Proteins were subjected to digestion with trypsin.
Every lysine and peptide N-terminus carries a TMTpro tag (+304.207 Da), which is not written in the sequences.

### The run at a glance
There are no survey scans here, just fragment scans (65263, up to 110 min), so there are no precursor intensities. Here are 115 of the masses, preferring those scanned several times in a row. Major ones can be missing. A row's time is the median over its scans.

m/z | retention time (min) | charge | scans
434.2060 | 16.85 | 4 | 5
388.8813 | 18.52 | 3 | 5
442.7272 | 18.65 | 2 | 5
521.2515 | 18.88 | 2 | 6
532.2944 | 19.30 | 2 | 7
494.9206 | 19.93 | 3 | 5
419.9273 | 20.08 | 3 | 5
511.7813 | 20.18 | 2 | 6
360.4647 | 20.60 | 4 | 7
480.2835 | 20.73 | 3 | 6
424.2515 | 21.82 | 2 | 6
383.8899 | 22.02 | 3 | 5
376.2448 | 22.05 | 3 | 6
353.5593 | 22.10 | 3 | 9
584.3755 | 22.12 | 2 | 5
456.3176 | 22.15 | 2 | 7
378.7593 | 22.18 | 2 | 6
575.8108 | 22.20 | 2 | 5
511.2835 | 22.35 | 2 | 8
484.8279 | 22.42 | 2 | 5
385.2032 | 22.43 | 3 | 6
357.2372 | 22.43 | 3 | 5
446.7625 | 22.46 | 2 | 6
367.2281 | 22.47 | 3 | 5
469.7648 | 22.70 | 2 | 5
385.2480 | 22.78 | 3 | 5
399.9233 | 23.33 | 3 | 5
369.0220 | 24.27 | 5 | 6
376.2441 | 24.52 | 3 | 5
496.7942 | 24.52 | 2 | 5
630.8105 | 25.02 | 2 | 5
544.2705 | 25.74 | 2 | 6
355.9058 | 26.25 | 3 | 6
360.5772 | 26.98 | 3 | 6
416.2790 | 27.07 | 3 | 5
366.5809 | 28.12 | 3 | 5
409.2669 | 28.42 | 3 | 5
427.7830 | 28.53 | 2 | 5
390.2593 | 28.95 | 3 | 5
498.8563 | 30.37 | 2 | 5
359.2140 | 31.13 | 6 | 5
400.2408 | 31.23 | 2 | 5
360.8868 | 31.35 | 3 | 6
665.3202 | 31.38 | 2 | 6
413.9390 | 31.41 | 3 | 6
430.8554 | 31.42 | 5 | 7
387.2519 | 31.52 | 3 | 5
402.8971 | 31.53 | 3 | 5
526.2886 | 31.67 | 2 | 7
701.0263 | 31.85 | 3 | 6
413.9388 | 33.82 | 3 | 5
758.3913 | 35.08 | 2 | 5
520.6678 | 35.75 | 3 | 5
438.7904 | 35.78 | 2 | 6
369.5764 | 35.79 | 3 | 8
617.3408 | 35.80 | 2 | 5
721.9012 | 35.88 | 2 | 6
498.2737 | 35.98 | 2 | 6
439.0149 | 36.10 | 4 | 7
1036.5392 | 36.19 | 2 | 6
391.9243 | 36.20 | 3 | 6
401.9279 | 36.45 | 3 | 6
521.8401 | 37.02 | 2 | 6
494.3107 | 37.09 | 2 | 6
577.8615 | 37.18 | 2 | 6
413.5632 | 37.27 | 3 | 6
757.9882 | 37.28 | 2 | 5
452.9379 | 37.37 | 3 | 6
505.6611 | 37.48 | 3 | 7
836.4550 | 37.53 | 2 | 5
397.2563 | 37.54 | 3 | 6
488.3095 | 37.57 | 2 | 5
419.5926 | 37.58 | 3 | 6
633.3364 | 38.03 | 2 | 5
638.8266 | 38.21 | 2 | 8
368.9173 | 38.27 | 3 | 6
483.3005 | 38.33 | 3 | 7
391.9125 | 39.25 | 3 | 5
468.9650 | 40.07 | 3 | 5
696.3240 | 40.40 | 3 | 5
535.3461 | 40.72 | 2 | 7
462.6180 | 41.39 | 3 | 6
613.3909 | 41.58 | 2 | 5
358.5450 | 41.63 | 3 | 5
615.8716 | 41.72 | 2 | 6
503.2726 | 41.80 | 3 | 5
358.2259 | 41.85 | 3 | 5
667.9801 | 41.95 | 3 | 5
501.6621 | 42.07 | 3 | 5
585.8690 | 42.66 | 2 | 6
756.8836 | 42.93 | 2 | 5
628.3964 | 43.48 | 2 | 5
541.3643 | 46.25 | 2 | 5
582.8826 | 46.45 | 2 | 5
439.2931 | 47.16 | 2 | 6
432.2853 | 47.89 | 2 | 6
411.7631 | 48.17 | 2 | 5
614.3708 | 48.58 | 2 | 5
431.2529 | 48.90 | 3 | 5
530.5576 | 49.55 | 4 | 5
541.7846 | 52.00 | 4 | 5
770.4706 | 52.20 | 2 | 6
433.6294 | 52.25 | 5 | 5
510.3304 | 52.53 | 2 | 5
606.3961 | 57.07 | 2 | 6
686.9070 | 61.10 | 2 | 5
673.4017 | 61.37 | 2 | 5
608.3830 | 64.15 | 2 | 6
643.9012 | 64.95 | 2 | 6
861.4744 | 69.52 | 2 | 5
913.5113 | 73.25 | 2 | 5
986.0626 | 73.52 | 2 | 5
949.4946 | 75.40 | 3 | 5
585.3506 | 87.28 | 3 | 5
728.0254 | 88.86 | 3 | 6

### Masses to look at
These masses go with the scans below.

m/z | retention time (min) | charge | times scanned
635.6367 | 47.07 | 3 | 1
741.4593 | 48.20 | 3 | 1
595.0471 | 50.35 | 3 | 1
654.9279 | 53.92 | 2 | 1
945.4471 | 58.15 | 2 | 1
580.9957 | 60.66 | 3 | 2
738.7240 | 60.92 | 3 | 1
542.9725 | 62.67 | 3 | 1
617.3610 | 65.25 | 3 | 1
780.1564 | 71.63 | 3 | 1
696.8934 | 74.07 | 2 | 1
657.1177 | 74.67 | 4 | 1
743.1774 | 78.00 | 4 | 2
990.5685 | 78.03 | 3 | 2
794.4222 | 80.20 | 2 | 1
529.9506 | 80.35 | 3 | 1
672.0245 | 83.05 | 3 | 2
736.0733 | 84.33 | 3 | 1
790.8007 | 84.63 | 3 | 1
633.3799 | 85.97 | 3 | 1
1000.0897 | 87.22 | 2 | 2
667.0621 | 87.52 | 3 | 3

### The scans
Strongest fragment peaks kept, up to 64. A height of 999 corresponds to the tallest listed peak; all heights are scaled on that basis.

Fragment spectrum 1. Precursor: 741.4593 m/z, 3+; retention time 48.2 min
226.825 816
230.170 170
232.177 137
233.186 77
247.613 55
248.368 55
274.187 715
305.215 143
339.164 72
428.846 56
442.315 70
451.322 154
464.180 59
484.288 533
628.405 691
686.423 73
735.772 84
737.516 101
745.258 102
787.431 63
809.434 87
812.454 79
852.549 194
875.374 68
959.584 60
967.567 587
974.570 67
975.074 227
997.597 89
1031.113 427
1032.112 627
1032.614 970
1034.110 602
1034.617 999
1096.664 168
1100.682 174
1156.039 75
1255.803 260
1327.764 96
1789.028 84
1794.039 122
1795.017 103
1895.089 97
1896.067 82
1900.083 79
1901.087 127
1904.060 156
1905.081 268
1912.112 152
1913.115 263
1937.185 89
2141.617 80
Candidate: KDDPQFKK
Probability: 0.98
Runners-up: none close
Peak assignments: {"628.405": "y5^2+", "967.567": "b3", "484.288": "b3^2+", "1255.803": "y5", "852.549": "b2", "451.322": "y1", "305.215": "intact tag", "737.516": "b1", "442.315": "y2^2+"}

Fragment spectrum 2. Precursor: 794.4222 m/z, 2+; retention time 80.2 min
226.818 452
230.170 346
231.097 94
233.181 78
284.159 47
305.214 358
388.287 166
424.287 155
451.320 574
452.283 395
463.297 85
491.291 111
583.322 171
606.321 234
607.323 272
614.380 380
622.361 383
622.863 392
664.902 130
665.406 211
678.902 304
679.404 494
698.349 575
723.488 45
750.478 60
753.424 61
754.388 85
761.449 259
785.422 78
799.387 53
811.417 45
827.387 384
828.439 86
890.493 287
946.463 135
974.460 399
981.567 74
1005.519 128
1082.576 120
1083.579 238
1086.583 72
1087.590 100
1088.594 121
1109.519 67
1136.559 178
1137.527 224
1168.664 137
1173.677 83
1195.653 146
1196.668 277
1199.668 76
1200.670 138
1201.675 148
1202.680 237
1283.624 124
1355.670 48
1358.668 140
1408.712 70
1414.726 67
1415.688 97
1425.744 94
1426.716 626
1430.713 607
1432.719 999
Candidate: FMDEFYK
Probability: 0.99
Runners-up: none close
Peak assignments: {"698.349": "b3", "451.320": "y1", "974.460": "b5", "452.283": "b1", "827.387": "b4", "614.380": "y2", "305.214": "intact tag", "890.493": "y4", "761.449": "y3", "1137.527": "b6", "1136.559": "y6", "583.322": "b2", "424.287": "a1", "946.463": "a5", "1005.519": "y5", "785.422": "p-H2O^2+"}

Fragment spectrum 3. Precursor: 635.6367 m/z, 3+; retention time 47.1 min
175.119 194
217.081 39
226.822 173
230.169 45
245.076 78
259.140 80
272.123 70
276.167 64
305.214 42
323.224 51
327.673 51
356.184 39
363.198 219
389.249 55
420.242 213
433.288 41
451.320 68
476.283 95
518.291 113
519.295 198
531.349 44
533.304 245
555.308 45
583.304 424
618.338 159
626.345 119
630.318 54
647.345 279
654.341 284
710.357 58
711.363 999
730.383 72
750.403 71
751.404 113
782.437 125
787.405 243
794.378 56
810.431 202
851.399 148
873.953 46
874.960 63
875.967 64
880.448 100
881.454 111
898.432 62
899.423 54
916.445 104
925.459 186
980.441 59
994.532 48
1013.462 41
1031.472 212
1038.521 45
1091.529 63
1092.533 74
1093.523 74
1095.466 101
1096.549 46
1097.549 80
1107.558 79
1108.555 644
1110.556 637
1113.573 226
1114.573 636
Candidate: DYAGVDEGM(ox)NGLSTR
Probability: 0.99
Runners-up: none close
Peak assignments: {"711.363": "b4", "583.304": "b2", "654.341": "b3", "647.345": "y6", "533.304": "y5", "787.405": "y8-CH4SO", "363.198": "y3", "420.242": "b1", "1031.472": "y10-CH4SO", "810.431": "b5", "175.119": "y1", "925.459": "b6", "851.399": "y8", "782.437": "a5", "626.345": "a3", "916.445": "y9-CH4SO", "1095.466": "y10", "476.283": "y4", "259.140": "y2-NH3", "245.076": "int(DE)", "730.383": "y7-CH4SO", "272.123": "int(GVD)", "276.167": "y2", "980.441": "y9", "794.378": "y7", "630.318": "y6-NH3", "555.308": "a2", "305.214": "intact tag", "217.081": "int(DE-CO)"}

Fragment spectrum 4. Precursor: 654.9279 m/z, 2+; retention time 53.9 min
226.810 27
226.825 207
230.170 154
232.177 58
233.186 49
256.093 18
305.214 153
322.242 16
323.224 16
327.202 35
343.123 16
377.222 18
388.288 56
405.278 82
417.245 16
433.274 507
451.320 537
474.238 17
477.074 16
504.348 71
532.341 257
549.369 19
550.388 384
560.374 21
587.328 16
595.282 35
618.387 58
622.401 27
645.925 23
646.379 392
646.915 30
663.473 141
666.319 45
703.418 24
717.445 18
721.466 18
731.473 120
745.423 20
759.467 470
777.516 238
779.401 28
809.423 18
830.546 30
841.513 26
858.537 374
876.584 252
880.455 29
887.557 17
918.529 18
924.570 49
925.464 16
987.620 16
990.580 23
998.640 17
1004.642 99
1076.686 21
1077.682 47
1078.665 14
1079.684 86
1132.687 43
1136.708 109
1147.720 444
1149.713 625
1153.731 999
Candidate: unknown

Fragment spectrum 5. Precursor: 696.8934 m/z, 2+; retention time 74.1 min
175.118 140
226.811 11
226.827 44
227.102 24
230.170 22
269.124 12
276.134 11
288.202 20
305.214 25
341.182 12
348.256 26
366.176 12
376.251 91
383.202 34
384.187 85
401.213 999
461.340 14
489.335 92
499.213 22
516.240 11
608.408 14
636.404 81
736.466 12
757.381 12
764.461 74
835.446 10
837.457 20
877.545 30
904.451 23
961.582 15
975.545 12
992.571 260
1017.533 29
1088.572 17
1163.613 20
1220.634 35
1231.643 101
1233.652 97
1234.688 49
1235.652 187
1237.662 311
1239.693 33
Candidate: ALFQLDPER
Probability: 0.99
Runners-up: none close
Peak assignments: {"401.213": "y3", "992.571": "b6", "175.118": "y1", "489.335": "b2", "376.251": "b1", "384.187": "y3-NH3", "636.404": "b3", "764.461": "b4", "383.202": "y3-H2O", "877.545": "b5", "1017.533": "y8", "348.256": "a1", "305.214": "intact tag", "227.102": "int(PE)", "904.451": "y7", "499.213": "y4-NH3", "608.408": "a3", "461.340": "a2", "757.381": "y6", "736.466": "a4", "975.545": "b6-NH3", "516.240": "y4", "276.134": "int(FQ)"}

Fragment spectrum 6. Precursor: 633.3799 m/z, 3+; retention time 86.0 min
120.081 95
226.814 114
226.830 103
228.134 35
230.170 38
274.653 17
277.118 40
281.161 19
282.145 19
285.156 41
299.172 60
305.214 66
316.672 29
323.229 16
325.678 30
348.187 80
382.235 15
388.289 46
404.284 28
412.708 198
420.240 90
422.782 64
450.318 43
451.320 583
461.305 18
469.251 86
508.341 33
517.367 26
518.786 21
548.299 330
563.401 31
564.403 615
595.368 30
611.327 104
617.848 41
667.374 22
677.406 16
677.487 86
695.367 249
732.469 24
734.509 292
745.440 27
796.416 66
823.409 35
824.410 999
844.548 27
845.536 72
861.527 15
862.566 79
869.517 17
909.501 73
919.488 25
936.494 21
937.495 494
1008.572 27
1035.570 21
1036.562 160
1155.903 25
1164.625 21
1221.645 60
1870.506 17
Candidate: DQFELVQGILK
Probability: 0.99
Runners-up: none close
Peak assignments: {"824.410": "b4", "564.403": "y2", "451.320": "y1", "937.495": "b5", "548.299": "b2", "734.509": "y4", "695.367": "b3", "1036.562": "b6", "120.081": "imm(F)", "420.240": "b1", "677.487": "y3", "862.566": "y5", "909.501": "a5", "845.536": "y5-NH3", "305.214": "intact tag", "796.416": "a4", "1221.645": "b8", "299.172": "int(QGI)", "285.156": "int(VQG)", "277.118": "int(FE)", "228.134": "int(VQ)", "1008.572": "a6", "919.488": "b5-H2O", "667.374": "a3", "1164.625": "b7"}

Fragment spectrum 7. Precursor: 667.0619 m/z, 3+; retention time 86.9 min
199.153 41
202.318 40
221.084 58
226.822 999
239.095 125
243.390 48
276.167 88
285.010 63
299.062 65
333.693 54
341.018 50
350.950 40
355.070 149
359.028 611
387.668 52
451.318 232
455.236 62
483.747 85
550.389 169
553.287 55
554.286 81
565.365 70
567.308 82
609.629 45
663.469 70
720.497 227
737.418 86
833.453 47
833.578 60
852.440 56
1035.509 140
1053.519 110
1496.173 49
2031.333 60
Candidate: DFVADGGSLIGLVK
Probability: 0.99
Runners-up: none close
Peak assignments: {"451.318": "y1", "720.497": "y4", "550.389": "y2", "1035.509": "b8-H2O", "1053.519": "b8", "737.418": "b4", "567.308": "b2", "663.469": "y3", "565.365": "y9-H2O^2+", "833.578": "y5", "852.440": "b5"}

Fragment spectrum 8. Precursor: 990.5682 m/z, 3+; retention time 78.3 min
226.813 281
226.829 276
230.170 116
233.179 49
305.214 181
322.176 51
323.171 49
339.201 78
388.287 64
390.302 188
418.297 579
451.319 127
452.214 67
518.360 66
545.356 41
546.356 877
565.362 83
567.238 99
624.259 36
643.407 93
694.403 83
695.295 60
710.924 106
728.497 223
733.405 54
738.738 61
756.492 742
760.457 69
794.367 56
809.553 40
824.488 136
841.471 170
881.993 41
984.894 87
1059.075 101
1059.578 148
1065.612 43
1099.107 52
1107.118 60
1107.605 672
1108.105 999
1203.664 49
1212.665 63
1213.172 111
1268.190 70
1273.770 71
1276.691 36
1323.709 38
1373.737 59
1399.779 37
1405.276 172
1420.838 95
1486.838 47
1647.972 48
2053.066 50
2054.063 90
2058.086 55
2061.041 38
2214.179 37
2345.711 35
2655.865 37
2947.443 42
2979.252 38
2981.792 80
Candidate: IQPLPPQEDGAVFKFENK
Probability: 0.99
Runners-up: none close
Peak assignments: {"1108.105": "y14^2+ M+1", "546.356": "b2", "756.492": "b4", "1107.605": "y14^2+", "418.297": "b1", "728.497": "a4", "390.302": "a1", "305.214": "intact tag", "841.471": "y4", "1059.578": "y13^2+ M+1", "824.488": "y9^2+", "451.319": "y1", "1213.172": "y16^2+ M+1", "710.924": "y6^2+", "1059.075": "y13^2+", "567.238": "int(PPQED)", "1420.838": "y6", "643.407": "b3", "984.894": "p-NH3^3+", "694.403": "y3", "565.362": "y2", "339.201": "int(QPL)", "1273.770": "y5", "1268.190": "y17-NH3^2+", "760.457": "y7^2+", "452.214": "int(PPQE)", "518.360": "a2", "1212.665": "y16^2+", "323.171": "int(PPQ)", "1203.664": "y16-H2O^2+", "1647.972": "y9", "881.993": "y10^2+", "2214.179": "y14", "624.259": "int(PPQEDG)", "1276.691": "y17^2+"}

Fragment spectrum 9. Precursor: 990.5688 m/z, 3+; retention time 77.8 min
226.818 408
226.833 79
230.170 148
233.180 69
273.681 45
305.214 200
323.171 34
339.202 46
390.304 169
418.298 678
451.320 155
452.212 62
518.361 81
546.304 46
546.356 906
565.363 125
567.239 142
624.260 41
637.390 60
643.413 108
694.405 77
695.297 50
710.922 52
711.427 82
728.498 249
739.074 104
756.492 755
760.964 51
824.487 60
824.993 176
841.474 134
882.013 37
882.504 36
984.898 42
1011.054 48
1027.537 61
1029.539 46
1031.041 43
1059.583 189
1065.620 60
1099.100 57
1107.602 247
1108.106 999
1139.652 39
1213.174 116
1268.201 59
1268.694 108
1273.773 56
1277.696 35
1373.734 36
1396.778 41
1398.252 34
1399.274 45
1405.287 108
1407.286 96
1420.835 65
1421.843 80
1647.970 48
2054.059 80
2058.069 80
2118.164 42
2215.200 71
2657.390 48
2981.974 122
Same precursor as scan 8. Shared peaks include that scan's y3, y4, y5, y6, y6^2+, y9, y9^2+ and y14^2+.
Candidate: IQPLPPQEDGAVFKFENK
Probability: 0.99
Runners-up: none close
Peak assignments: {"546.356": "b2", "756.492": "b4", "418.298": "b1", "728.498": "a4", "1107.602": "y14^2+", "305.214": "intact tag", "390.304": "a1", "451.320": "y1", "567.239": "int(PPQED)", "841.474": "y4", "565.363": "y2", "1268.694": "y17-NH3^2+ M+1", "643.413": "b3", "711.427": "y6^2+ M+1", "518.361": "a2", "1421.843": "y6 M+1", "694.405": "y3", "1420.835": "y6", "452.212": "int(PPQE)", "824.487": "y9^2+", "637.390": "y5^2+", "1268.201": "y17-NH3^2+", "1099.100": "y14-NH3^2+", "1273.773": "y5", "710.922": "y6^2+", "1647.970": "y9", "339.202": "int(QPL)", "984.898": "p-NH3^3+", "624.260": "int(PPQEDG)", "323.171": "int(PPQ)"}

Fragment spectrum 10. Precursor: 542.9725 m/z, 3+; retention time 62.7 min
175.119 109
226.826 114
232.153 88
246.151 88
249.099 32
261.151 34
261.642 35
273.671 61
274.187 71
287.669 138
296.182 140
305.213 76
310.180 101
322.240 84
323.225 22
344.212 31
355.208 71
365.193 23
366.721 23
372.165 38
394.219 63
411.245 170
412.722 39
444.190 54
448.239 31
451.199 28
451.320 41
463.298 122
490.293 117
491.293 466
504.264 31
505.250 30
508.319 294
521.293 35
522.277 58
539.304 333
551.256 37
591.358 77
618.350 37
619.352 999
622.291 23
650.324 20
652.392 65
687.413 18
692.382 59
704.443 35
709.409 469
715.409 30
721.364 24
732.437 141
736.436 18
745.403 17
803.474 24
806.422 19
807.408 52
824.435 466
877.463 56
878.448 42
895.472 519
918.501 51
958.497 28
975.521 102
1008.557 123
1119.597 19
Candidate: no confident match

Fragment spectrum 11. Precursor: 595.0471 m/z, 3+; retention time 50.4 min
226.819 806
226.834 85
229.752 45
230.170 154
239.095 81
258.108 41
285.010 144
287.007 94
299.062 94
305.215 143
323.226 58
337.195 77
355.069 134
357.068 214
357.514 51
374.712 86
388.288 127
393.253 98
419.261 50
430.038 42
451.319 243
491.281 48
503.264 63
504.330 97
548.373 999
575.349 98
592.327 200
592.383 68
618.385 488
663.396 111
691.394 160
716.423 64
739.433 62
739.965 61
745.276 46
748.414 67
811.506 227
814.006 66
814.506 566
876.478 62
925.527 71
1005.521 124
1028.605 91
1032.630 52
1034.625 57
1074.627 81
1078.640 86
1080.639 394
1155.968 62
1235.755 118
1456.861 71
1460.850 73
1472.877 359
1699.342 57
Candidate: NGVKIDPK
Probability: 0.90
Runners-up: none close
Peak assignments: {"548.373": "y2", "618.385": "b6^2+", "451.319": "y1", "305.215": "intact tag", "1235.755": "b6", "663.396": "y3", "575.349": "b3", "504.330": "b4^2+", "419.261": "b1"}

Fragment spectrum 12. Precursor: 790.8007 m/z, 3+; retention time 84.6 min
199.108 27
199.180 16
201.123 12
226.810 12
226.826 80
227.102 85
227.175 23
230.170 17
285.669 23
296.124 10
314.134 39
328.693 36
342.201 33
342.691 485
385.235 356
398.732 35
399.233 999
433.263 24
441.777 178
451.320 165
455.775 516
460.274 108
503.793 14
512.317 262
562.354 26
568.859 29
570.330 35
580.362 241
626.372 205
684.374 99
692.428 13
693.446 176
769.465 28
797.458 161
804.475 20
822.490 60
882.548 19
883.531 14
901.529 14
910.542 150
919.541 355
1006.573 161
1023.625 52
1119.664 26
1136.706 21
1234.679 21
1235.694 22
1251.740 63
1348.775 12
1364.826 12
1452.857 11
Candidate: HGANLILLDISPEIEK
Probability: 0.99
Runners-up: none close
Peak assignments: {"399.233": "b5^2+", "455.775": "b6^2+", "342.691": "b4^2+", "919.541": "y5", "512.317": "b7^2+", "580.362": "y2", "626.372": "b9^2+", "693.446": "y3", "451.320": "y1", "1006.573": "y6", "797.458": "b5", "910.542": "b6", "460.274": "y5^2+", "684.374": "b4", "227.102": "int(PE)", "1251.740": "b9", "822.490": "y4", "1023.625": "b7", "314.134": "int(SPE)", "570.330": "b3", "342.201": "int(LLD)", "568.859": "b8^2+", "769.465": "a5", "199.108": "int(PE-CO)", "1119.664": "y7", "562.354": "y2-H2O", "227.175": "int(LI)", "285.669": "b3^2+", "1136.706": "b8", "1234.679": "y8", "804.475": "y4-H2O", "882.548": "a6", "199.180": "int(LI-CO)", "503.793": "y6^2+", "901.529": "y5-H2O", "201.123": "int(IS)", "1364.826": "b10", "296.124": "int(SPE-H2O)"}

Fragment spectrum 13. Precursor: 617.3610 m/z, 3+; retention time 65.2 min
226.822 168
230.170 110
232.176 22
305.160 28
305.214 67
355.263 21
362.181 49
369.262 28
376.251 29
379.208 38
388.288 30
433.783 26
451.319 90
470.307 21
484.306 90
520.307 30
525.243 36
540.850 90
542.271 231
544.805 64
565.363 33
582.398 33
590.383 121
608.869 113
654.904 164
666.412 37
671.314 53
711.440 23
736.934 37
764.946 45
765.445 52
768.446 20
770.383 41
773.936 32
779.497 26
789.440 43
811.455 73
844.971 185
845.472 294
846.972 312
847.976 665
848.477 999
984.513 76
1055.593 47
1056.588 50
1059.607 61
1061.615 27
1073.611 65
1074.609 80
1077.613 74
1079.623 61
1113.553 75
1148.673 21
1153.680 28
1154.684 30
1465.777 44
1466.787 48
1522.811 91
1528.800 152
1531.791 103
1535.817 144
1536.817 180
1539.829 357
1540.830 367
Candidate: KETLVEYGFR
Probability: 0.99
Runners-up: none close
Peak assignments: {"542.271": "y4", "654.904": "b6^2+", "590.383": "b5^2+", "540.850": "b4^2+", "484.306": "b3^2+", "984.513": "y8", "1113.553": "y9", "305.214": "intact tag", "671.314": "y5", "765.445": "b8^2+ M+1", "362.181": "y3-NH3", "764.946": "b8^2+", "770.383": "y6", "379.208": "y3", "525.243": "y4-NH3", "369.262": "b1^2+", "305.160": "y2-NH3", "433.783": "b2^2+"}

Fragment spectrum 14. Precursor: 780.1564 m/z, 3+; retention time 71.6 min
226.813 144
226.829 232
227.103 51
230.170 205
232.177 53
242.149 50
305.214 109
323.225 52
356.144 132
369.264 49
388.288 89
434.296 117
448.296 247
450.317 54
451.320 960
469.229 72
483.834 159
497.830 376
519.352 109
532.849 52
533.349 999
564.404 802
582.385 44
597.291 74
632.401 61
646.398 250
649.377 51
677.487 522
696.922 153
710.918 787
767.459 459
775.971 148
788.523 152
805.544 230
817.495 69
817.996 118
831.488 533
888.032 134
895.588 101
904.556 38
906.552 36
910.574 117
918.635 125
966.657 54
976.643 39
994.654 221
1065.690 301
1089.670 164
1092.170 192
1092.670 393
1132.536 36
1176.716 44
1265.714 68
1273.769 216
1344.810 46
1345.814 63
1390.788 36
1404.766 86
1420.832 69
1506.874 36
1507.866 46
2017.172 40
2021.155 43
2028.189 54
Candidate: KGTVAPEELQLIK
Probability: 0.99
Runners-up: none close
Peak assignments: {"533.349": "b5^2+", "451.320": "y1", "564.404": "y2", "710.918": "b8^2+", "831.488": "b10^2+", "677.487": "y3", "767.459": "b9^2+", "497.830": "b4^2+", "1065.690": "b5", "646.398": "b7^2+", "448.296": "b3^2+", "805.544": "y4", "994.654": "b4", "1273.769": "y8", "788.523": "y4-NH3", "888.032": "b11^2+", "356.144": "int(PEE)", "918.635": "y5", "434.296": "y1-NH3", "305.214": "intact tag", "895.588": "b3", "597.291": "int(PEELQ)", "469.229": "int(PEEL)", "1420.832": "b8", "1345.814": "y9 M+1", "966.657": "a4", "227.103": "int(PE)", "242.149": "int(LQ)", "369.264": "b1^2+", "1344.810": "y9", "1176.716": "y7", "976.643": "b4-H2O"}

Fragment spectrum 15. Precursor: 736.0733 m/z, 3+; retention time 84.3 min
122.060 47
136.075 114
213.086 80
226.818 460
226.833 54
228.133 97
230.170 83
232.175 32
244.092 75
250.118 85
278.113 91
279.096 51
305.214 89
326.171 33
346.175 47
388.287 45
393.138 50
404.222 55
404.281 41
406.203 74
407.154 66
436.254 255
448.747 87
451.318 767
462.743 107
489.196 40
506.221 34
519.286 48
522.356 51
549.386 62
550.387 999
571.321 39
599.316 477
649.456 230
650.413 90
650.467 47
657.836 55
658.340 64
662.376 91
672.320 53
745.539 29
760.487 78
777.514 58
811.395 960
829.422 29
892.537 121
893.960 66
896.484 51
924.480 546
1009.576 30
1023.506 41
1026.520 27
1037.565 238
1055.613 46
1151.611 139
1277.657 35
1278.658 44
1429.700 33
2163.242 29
Candidate: MYPDILNYDQVVK
Probability: 0.99
Runners-up: none close
Peak assignments: {"550.387": "y2", "811.395": "b4", "451.318": "y1", "924.480": "b5", "599.316": "b2", "436.254": "b1", "1037.565": "b6", "649.456": "y3", "1151.611": "b7", "892.537": "y5", "136.075": "imm(Y)", "228.133": "int(LN)", "278.113": "int(NY)", "305.214": "intact tag", "250.118": "int(NY-CO)", "213.086": "int(PD)", "760.487": "y4-NH3", "244.092": "int(DQ)", "407.154": "int(YDQ)", "777.514": "y4", "279.096": "int(YD)", "896.484": "a5", "393.138": "int(NYD)", "1055.613": "y6", "571.321": "a2", "506.221": "int(LNYD)", "326.171": "int(PDI)", "1429.700": "b9"}

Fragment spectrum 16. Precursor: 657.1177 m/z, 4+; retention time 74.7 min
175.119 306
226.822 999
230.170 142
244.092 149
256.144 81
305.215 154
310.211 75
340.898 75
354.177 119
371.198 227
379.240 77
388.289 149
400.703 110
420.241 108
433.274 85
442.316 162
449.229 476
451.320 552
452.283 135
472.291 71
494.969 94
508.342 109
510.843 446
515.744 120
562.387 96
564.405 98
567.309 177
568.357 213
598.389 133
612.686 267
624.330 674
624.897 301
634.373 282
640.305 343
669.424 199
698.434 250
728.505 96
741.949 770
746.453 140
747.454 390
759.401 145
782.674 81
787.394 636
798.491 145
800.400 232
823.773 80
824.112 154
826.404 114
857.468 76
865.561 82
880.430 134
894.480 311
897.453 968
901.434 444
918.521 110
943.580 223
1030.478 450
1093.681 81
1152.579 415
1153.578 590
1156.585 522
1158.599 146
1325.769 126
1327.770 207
Candidate: FDGYNEISFLDHKK
Probability: 0.99
Runners-up: none close
Peak assignments: {"741.949": "y7^2+", "624.330": "b3", "787.394": "b4", "451.320": "y1", "1030.478": "b6", "510.843": "y3^2+", "901.434": "b5", "624.897": "y5^2+", "698.434": "y6^2+", "568.357": "y4^2+", "567.309": "b2", "442.316": "y2^2+", "305.215": "intact tag", "798.491": "y8^2+", "759.401": "a4", "452.283": "b1", "494.969": "y7^3+", "379.240": "y4^3+", "340.898": "y3^3+"}
Likely co-fragmented peptide: ESILLTIPPGSQAGQR/3 at m/z 657.71, with y1 175.119, b3 634.373, b4 747.454, y8 800.400, y9 897.453

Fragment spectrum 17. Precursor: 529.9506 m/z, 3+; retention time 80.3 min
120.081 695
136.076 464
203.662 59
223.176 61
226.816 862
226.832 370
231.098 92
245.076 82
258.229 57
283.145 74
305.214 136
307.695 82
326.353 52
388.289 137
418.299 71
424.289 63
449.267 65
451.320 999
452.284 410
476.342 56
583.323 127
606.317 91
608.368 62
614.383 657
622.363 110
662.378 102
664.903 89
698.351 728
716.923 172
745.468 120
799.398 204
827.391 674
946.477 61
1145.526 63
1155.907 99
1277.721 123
Same neutral mass as scan 2, at another charge and at about the same time. Shared peaks include that scan's b1, b2, b3, b4, y1 and y2.
Candidate: FMDEFYK
Probability: 0.98
Runners-up: none close
Peak assignments: {"451.320": "y1", "698.351": "b3", "120.081": "imm(F)", "827.391": "b4", "614.383": "y2", "136.076": "imm(Y)", "452.284": "b1", "799.398": "a4", "305.214": "intact tag", "583.323": "b2", "245.076": "int(DE)", "307.695": "y2^2+", "424.289": "a1"}

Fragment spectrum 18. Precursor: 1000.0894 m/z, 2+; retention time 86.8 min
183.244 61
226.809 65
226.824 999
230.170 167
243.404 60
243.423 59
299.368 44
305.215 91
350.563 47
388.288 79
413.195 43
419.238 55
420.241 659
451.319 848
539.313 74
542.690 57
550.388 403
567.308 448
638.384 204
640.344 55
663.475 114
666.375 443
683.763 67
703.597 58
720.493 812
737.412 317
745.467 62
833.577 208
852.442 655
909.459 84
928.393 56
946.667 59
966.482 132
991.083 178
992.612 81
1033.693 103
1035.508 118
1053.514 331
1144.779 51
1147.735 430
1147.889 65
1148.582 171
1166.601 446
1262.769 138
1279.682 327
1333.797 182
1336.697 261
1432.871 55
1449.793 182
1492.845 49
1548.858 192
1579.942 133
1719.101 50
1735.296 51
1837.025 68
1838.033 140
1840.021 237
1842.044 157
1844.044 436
The same neutral mass as scan 7, at another charge and at about the same time. The peaks in common include scan 7's b4, b5, b8, y1, y2, y3, y4 and y5.
Candidate: DFVADGGSLIGLVK
Probability: 0.99
Runners-up: none close
Peak assignments: {"451.319": "y1", "720.493": "y4", "420.241": "b1", "852.442": "b5", "567.308": "b2", "1166.601": "b9", "666.375": "b3", "1147.735": "y9", "550.388": "y2", "1053.514": "b8", "1279.682": "b10", "737.412": "b4", "1336.697": "b11", "833.577": "y5", "638.384": "a3", "1548.858": "b13", "1333.797": "y11", "1449.793": "b12", "991.083": "p-H2O^2+", "1148.582": "b9-H2O", "1262.769": "y10", "1579.942": "y13", "966.482": "b7", "1035.508": "b8-H2O", "663.475": "y3", "1033.693": "y7", "305.215": "intact tag", "909.459": "b6", "539.313": "a2", "946.667": "y6", "1432.871": "y12"}

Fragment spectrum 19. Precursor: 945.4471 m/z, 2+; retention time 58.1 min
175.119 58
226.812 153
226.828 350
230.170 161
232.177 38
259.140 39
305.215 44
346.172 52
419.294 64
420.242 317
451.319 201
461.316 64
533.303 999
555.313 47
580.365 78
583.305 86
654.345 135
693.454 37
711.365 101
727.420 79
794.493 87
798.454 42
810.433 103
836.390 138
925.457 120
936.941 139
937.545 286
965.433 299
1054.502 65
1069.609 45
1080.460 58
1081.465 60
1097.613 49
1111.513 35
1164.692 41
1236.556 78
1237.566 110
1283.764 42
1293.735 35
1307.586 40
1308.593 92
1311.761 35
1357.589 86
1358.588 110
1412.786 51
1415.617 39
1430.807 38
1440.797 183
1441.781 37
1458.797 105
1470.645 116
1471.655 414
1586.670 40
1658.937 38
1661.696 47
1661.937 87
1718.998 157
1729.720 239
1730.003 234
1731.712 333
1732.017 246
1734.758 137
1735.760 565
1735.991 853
Compared with scan 3, the neutral mass is about 15.01 Da lighter. Recurring here: that scan's b1, b2, b3, b4, b5, b6, y1 and y5. Moved by the same mass: scan 3's y8 to 836.390, y9 to 965.433, y10 to 1080.460.
Candidate: DYAGVDEGMN(deam)GLSTR
Probability: 0.99
Runners-up: none close
Peak assignments: {"533.303": "y5", "420.242": "b1", "965.433": "y9", "936.941": "p-NH3^2+", "836.390": "y8", "654.345": "b3", "925.457": "b6", "1470.645": "y14", "1358.588": "b10 M+1", "1237.566": "y12 M+1", "810.433": "b5", "711.365": "b4", "1357.589": "b10", "583.305": "b2", "1236.556": "y12", "1054.502": "b7", "1081.465": "y10 M+1", "175.119": "y1", "1080.460": "y10", "346.172": "y3-NH3", "555.313": "a2", "305.215": "intact tag", "1307.586": "y13", "259.140": "y2-NH3", "1111.513": "b8"}

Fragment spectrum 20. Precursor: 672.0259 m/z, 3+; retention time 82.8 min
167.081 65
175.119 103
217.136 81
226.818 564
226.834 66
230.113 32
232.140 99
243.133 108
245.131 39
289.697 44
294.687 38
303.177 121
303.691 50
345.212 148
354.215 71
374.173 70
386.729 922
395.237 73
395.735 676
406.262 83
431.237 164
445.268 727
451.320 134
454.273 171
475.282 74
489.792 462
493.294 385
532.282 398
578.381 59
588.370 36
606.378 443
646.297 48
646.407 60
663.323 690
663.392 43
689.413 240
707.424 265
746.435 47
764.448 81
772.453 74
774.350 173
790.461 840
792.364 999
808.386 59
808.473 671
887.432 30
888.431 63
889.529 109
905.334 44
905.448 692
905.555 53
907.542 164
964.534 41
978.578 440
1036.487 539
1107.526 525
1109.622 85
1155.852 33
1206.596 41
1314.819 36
Candidate: TSITTVAMLEMTQAGR
Probability: 0.99
Runners-up: none close
Peak assignments: {"792.364": "y7", "790.461": "b5-H2O", "905.448": "y8", "663.323": "y6", "808.473": "b5", "1036.487": "y9", "1107.526": "y10", "606.378": "b3", "978.578": "b7", "532.282": "y5", "493.294": "b2", "707.424": "b4", "689.413": "b4-H2O", "774.350": "y7-H2O", "431.237": "y4", "907.542": "b6", "303.177": "y3", "889.529": "b6-H2O", "243.133": "int(LE)", "175.119": "y1", "232.140": "y2", "1109.622": "b8", "406.262": "b1", "217.136": "int(ML-CO)", "475.282": "b2-H2O", "374.173": "int(MLE)", "888.431": "y8-NH3", "578.381": "a3", "646.297": "y6-NH3", "1206.596": "y11", "245.131": "int(ML)", "588.370": "b3-H2O", "230.113": "int(TQ)", "887.432": "y8-H2O"}

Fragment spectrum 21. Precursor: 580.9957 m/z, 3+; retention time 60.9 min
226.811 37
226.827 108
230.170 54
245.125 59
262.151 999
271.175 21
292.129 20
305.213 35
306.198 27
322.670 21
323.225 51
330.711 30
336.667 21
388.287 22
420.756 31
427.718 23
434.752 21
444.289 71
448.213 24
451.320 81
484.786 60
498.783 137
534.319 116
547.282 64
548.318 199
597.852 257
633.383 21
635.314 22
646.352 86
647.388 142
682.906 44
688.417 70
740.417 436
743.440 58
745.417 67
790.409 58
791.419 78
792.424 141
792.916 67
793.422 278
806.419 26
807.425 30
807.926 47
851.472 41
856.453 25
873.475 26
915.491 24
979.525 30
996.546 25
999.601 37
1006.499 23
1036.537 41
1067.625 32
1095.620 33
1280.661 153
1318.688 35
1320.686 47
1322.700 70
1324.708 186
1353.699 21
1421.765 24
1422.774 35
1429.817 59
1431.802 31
Candidate: RPFYQVVVADSR
Probability: 0.99
Runners-up: none close
Peak assignments: {"262.151": "y2", "740.417": "b10^2+", "597.852": "b7^2+", "548.318": "b6^2+", "1280.661": "y11", "647.388": "b8^2+", "498.783": "b5^2+", "646.352": "y6", "688.417": "b3-NH3", "745.417": "y7", "547.282": "y5", "245.125": "y2-NH3", "682.906": "b9^2+", "851.472": "b4-NH3", "1036.537": "y9", "305.213": "intact tag", "1095.620": "b6", "1067.625": "a6", "979.525": "b5-NH3", "873.475": "y8", "996.546": "b5", "856.453": "y8-NH3", "448.213": "y4", "635.314": "int(PFYQV)", "434.752": "b4^2+", "271.175": "b2-NH3^2+", "292.129": "int(YQ)"}

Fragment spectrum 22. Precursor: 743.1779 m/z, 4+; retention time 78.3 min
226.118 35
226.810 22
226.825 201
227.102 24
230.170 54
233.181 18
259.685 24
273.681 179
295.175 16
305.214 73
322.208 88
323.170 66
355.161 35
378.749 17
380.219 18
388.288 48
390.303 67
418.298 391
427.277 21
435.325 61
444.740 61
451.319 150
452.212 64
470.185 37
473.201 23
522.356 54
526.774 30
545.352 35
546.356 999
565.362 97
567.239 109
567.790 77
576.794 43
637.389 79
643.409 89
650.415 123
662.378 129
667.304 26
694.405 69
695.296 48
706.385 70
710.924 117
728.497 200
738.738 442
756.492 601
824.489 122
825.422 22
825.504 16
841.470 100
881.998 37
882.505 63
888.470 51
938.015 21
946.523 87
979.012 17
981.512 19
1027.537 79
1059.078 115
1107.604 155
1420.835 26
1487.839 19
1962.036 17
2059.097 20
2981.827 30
The same neutral mass as scan 8, in a different charge state and at about the same time. The peaks in common include scan 8's y3, y4, y6, y6^2+, y9^2+, y10^2+, y13^2+ and y14^2+.
Candidate: IQPLPPQEDGAVFKFENK
Probability: 0.99
Runners-up: none close
Peak assignments: {"546.356": "b2", "756.492": "b4", "738.738": "y14^3+", "418.298": "b1", "728.497": "a4", "1107.604": "y14^2+", "451.319": "y1", "824.489": "y9^2+", "710.924": "y6^2+", "1059.078": "y13^2+", "567.239": "int(PPQED)", "841.470": "y4", "565.362": "y2", "643.409": "b3", "946.523": "y11^2+", "637.389": "y5^2+", "305.214": "intact tag", "706.385": "y13^3+", "694.405": "y3", "390.303": "a1", "323.170": "int(PPQ)", "452.212": "int(PPQE)", "882.505": "y10^2+ M+1", "470.185": "int(PQED)", "881.998": "y10^2+", "226.118": "int(QP)", "355.161": "int(PQE)", "1420.835": "y6", "938.015": "y11-NH3^2+"}

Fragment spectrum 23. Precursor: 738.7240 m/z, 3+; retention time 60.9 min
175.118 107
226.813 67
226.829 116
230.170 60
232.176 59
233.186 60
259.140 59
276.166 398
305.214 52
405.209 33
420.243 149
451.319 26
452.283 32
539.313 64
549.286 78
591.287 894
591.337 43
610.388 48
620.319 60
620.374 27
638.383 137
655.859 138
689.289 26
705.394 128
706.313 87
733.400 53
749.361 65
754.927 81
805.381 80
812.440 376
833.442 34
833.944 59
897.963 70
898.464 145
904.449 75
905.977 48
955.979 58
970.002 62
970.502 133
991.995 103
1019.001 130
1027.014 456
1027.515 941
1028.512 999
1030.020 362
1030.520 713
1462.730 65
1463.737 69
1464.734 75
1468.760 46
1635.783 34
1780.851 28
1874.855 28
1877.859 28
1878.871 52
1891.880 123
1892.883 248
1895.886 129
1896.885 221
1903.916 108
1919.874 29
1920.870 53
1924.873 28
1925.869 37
Candidate: DQ(deam)AEKEVVDWETR
Probability: 0.99
Runners-up: none close
Peak assignments: {"591.287": "y4", "276.166": "y2", "812.440": "b9^2+", "420.243": "b1", "898.464": "y12^2+ M+1", "655.859": "b6^2+", "970.502": "b11^2+ M+1", "705.394": "b7^2+", "175.118": "y1", "706.313": "y5", "754.927": "b8^2+", "805.381": "y6", "549.286": "b2", "904.449": "y7", "897.963": "y12^2+", "749.361": "b4", "970.002": "b11^2+", "620.319": "b3", "833.944": "y11^2+ M+1", "259.140": "y2-NH3", "733.400": "y9^2+", "305.214": "intact tag", "591.337": "b5^2+", "833.442": "y11^2+", "405.209": "y3", "689.289": "y5-NH3"}

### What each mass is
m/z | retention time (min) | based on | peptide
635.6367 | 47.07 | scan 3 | DYAGVDEGM(ox)NGLSTR
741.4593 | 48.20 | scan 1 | KDDPQFKK
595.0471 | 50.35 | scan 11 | NGVKIDPK
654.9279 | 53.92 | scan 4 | unlabelled
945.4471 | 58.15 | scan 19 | DYAGVDEGMN(deam)GLSTR
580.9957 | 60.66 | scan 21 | RPFYQVVVADSR
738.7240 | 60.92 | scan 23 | DQ(deam)AEKEVVDWETR
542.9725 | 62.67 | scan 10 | unlabelled
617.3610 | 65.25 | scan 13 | KETLVEYGFR
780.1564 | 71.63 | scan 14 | KGTVAPEELQLIK
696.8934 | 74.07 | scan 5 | ALFQLDPER
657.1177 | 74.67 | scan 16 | FDGYNEISFLDHKK
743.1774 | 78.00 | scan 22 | IQPLPPQEDGAVFKFENK
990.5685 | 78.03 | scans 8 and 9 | IQPLPPQEDGAVFKFENK
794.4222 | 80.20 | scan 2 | FMDEFYK
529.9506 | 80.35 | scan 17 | FMDEFYK
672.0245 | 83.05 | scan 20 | TSITTVAMLEMTQAGR
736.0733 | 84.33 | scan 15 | MYPDILNYDQVVK
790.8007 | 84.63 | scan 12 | HGANLILLDISPEIEK
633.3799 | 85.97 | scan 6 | DQFELVQGILK
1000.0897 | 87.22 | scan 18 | DFVADGGSLIGLVK
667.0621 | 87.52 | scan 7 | DFVADGGSLIGLVK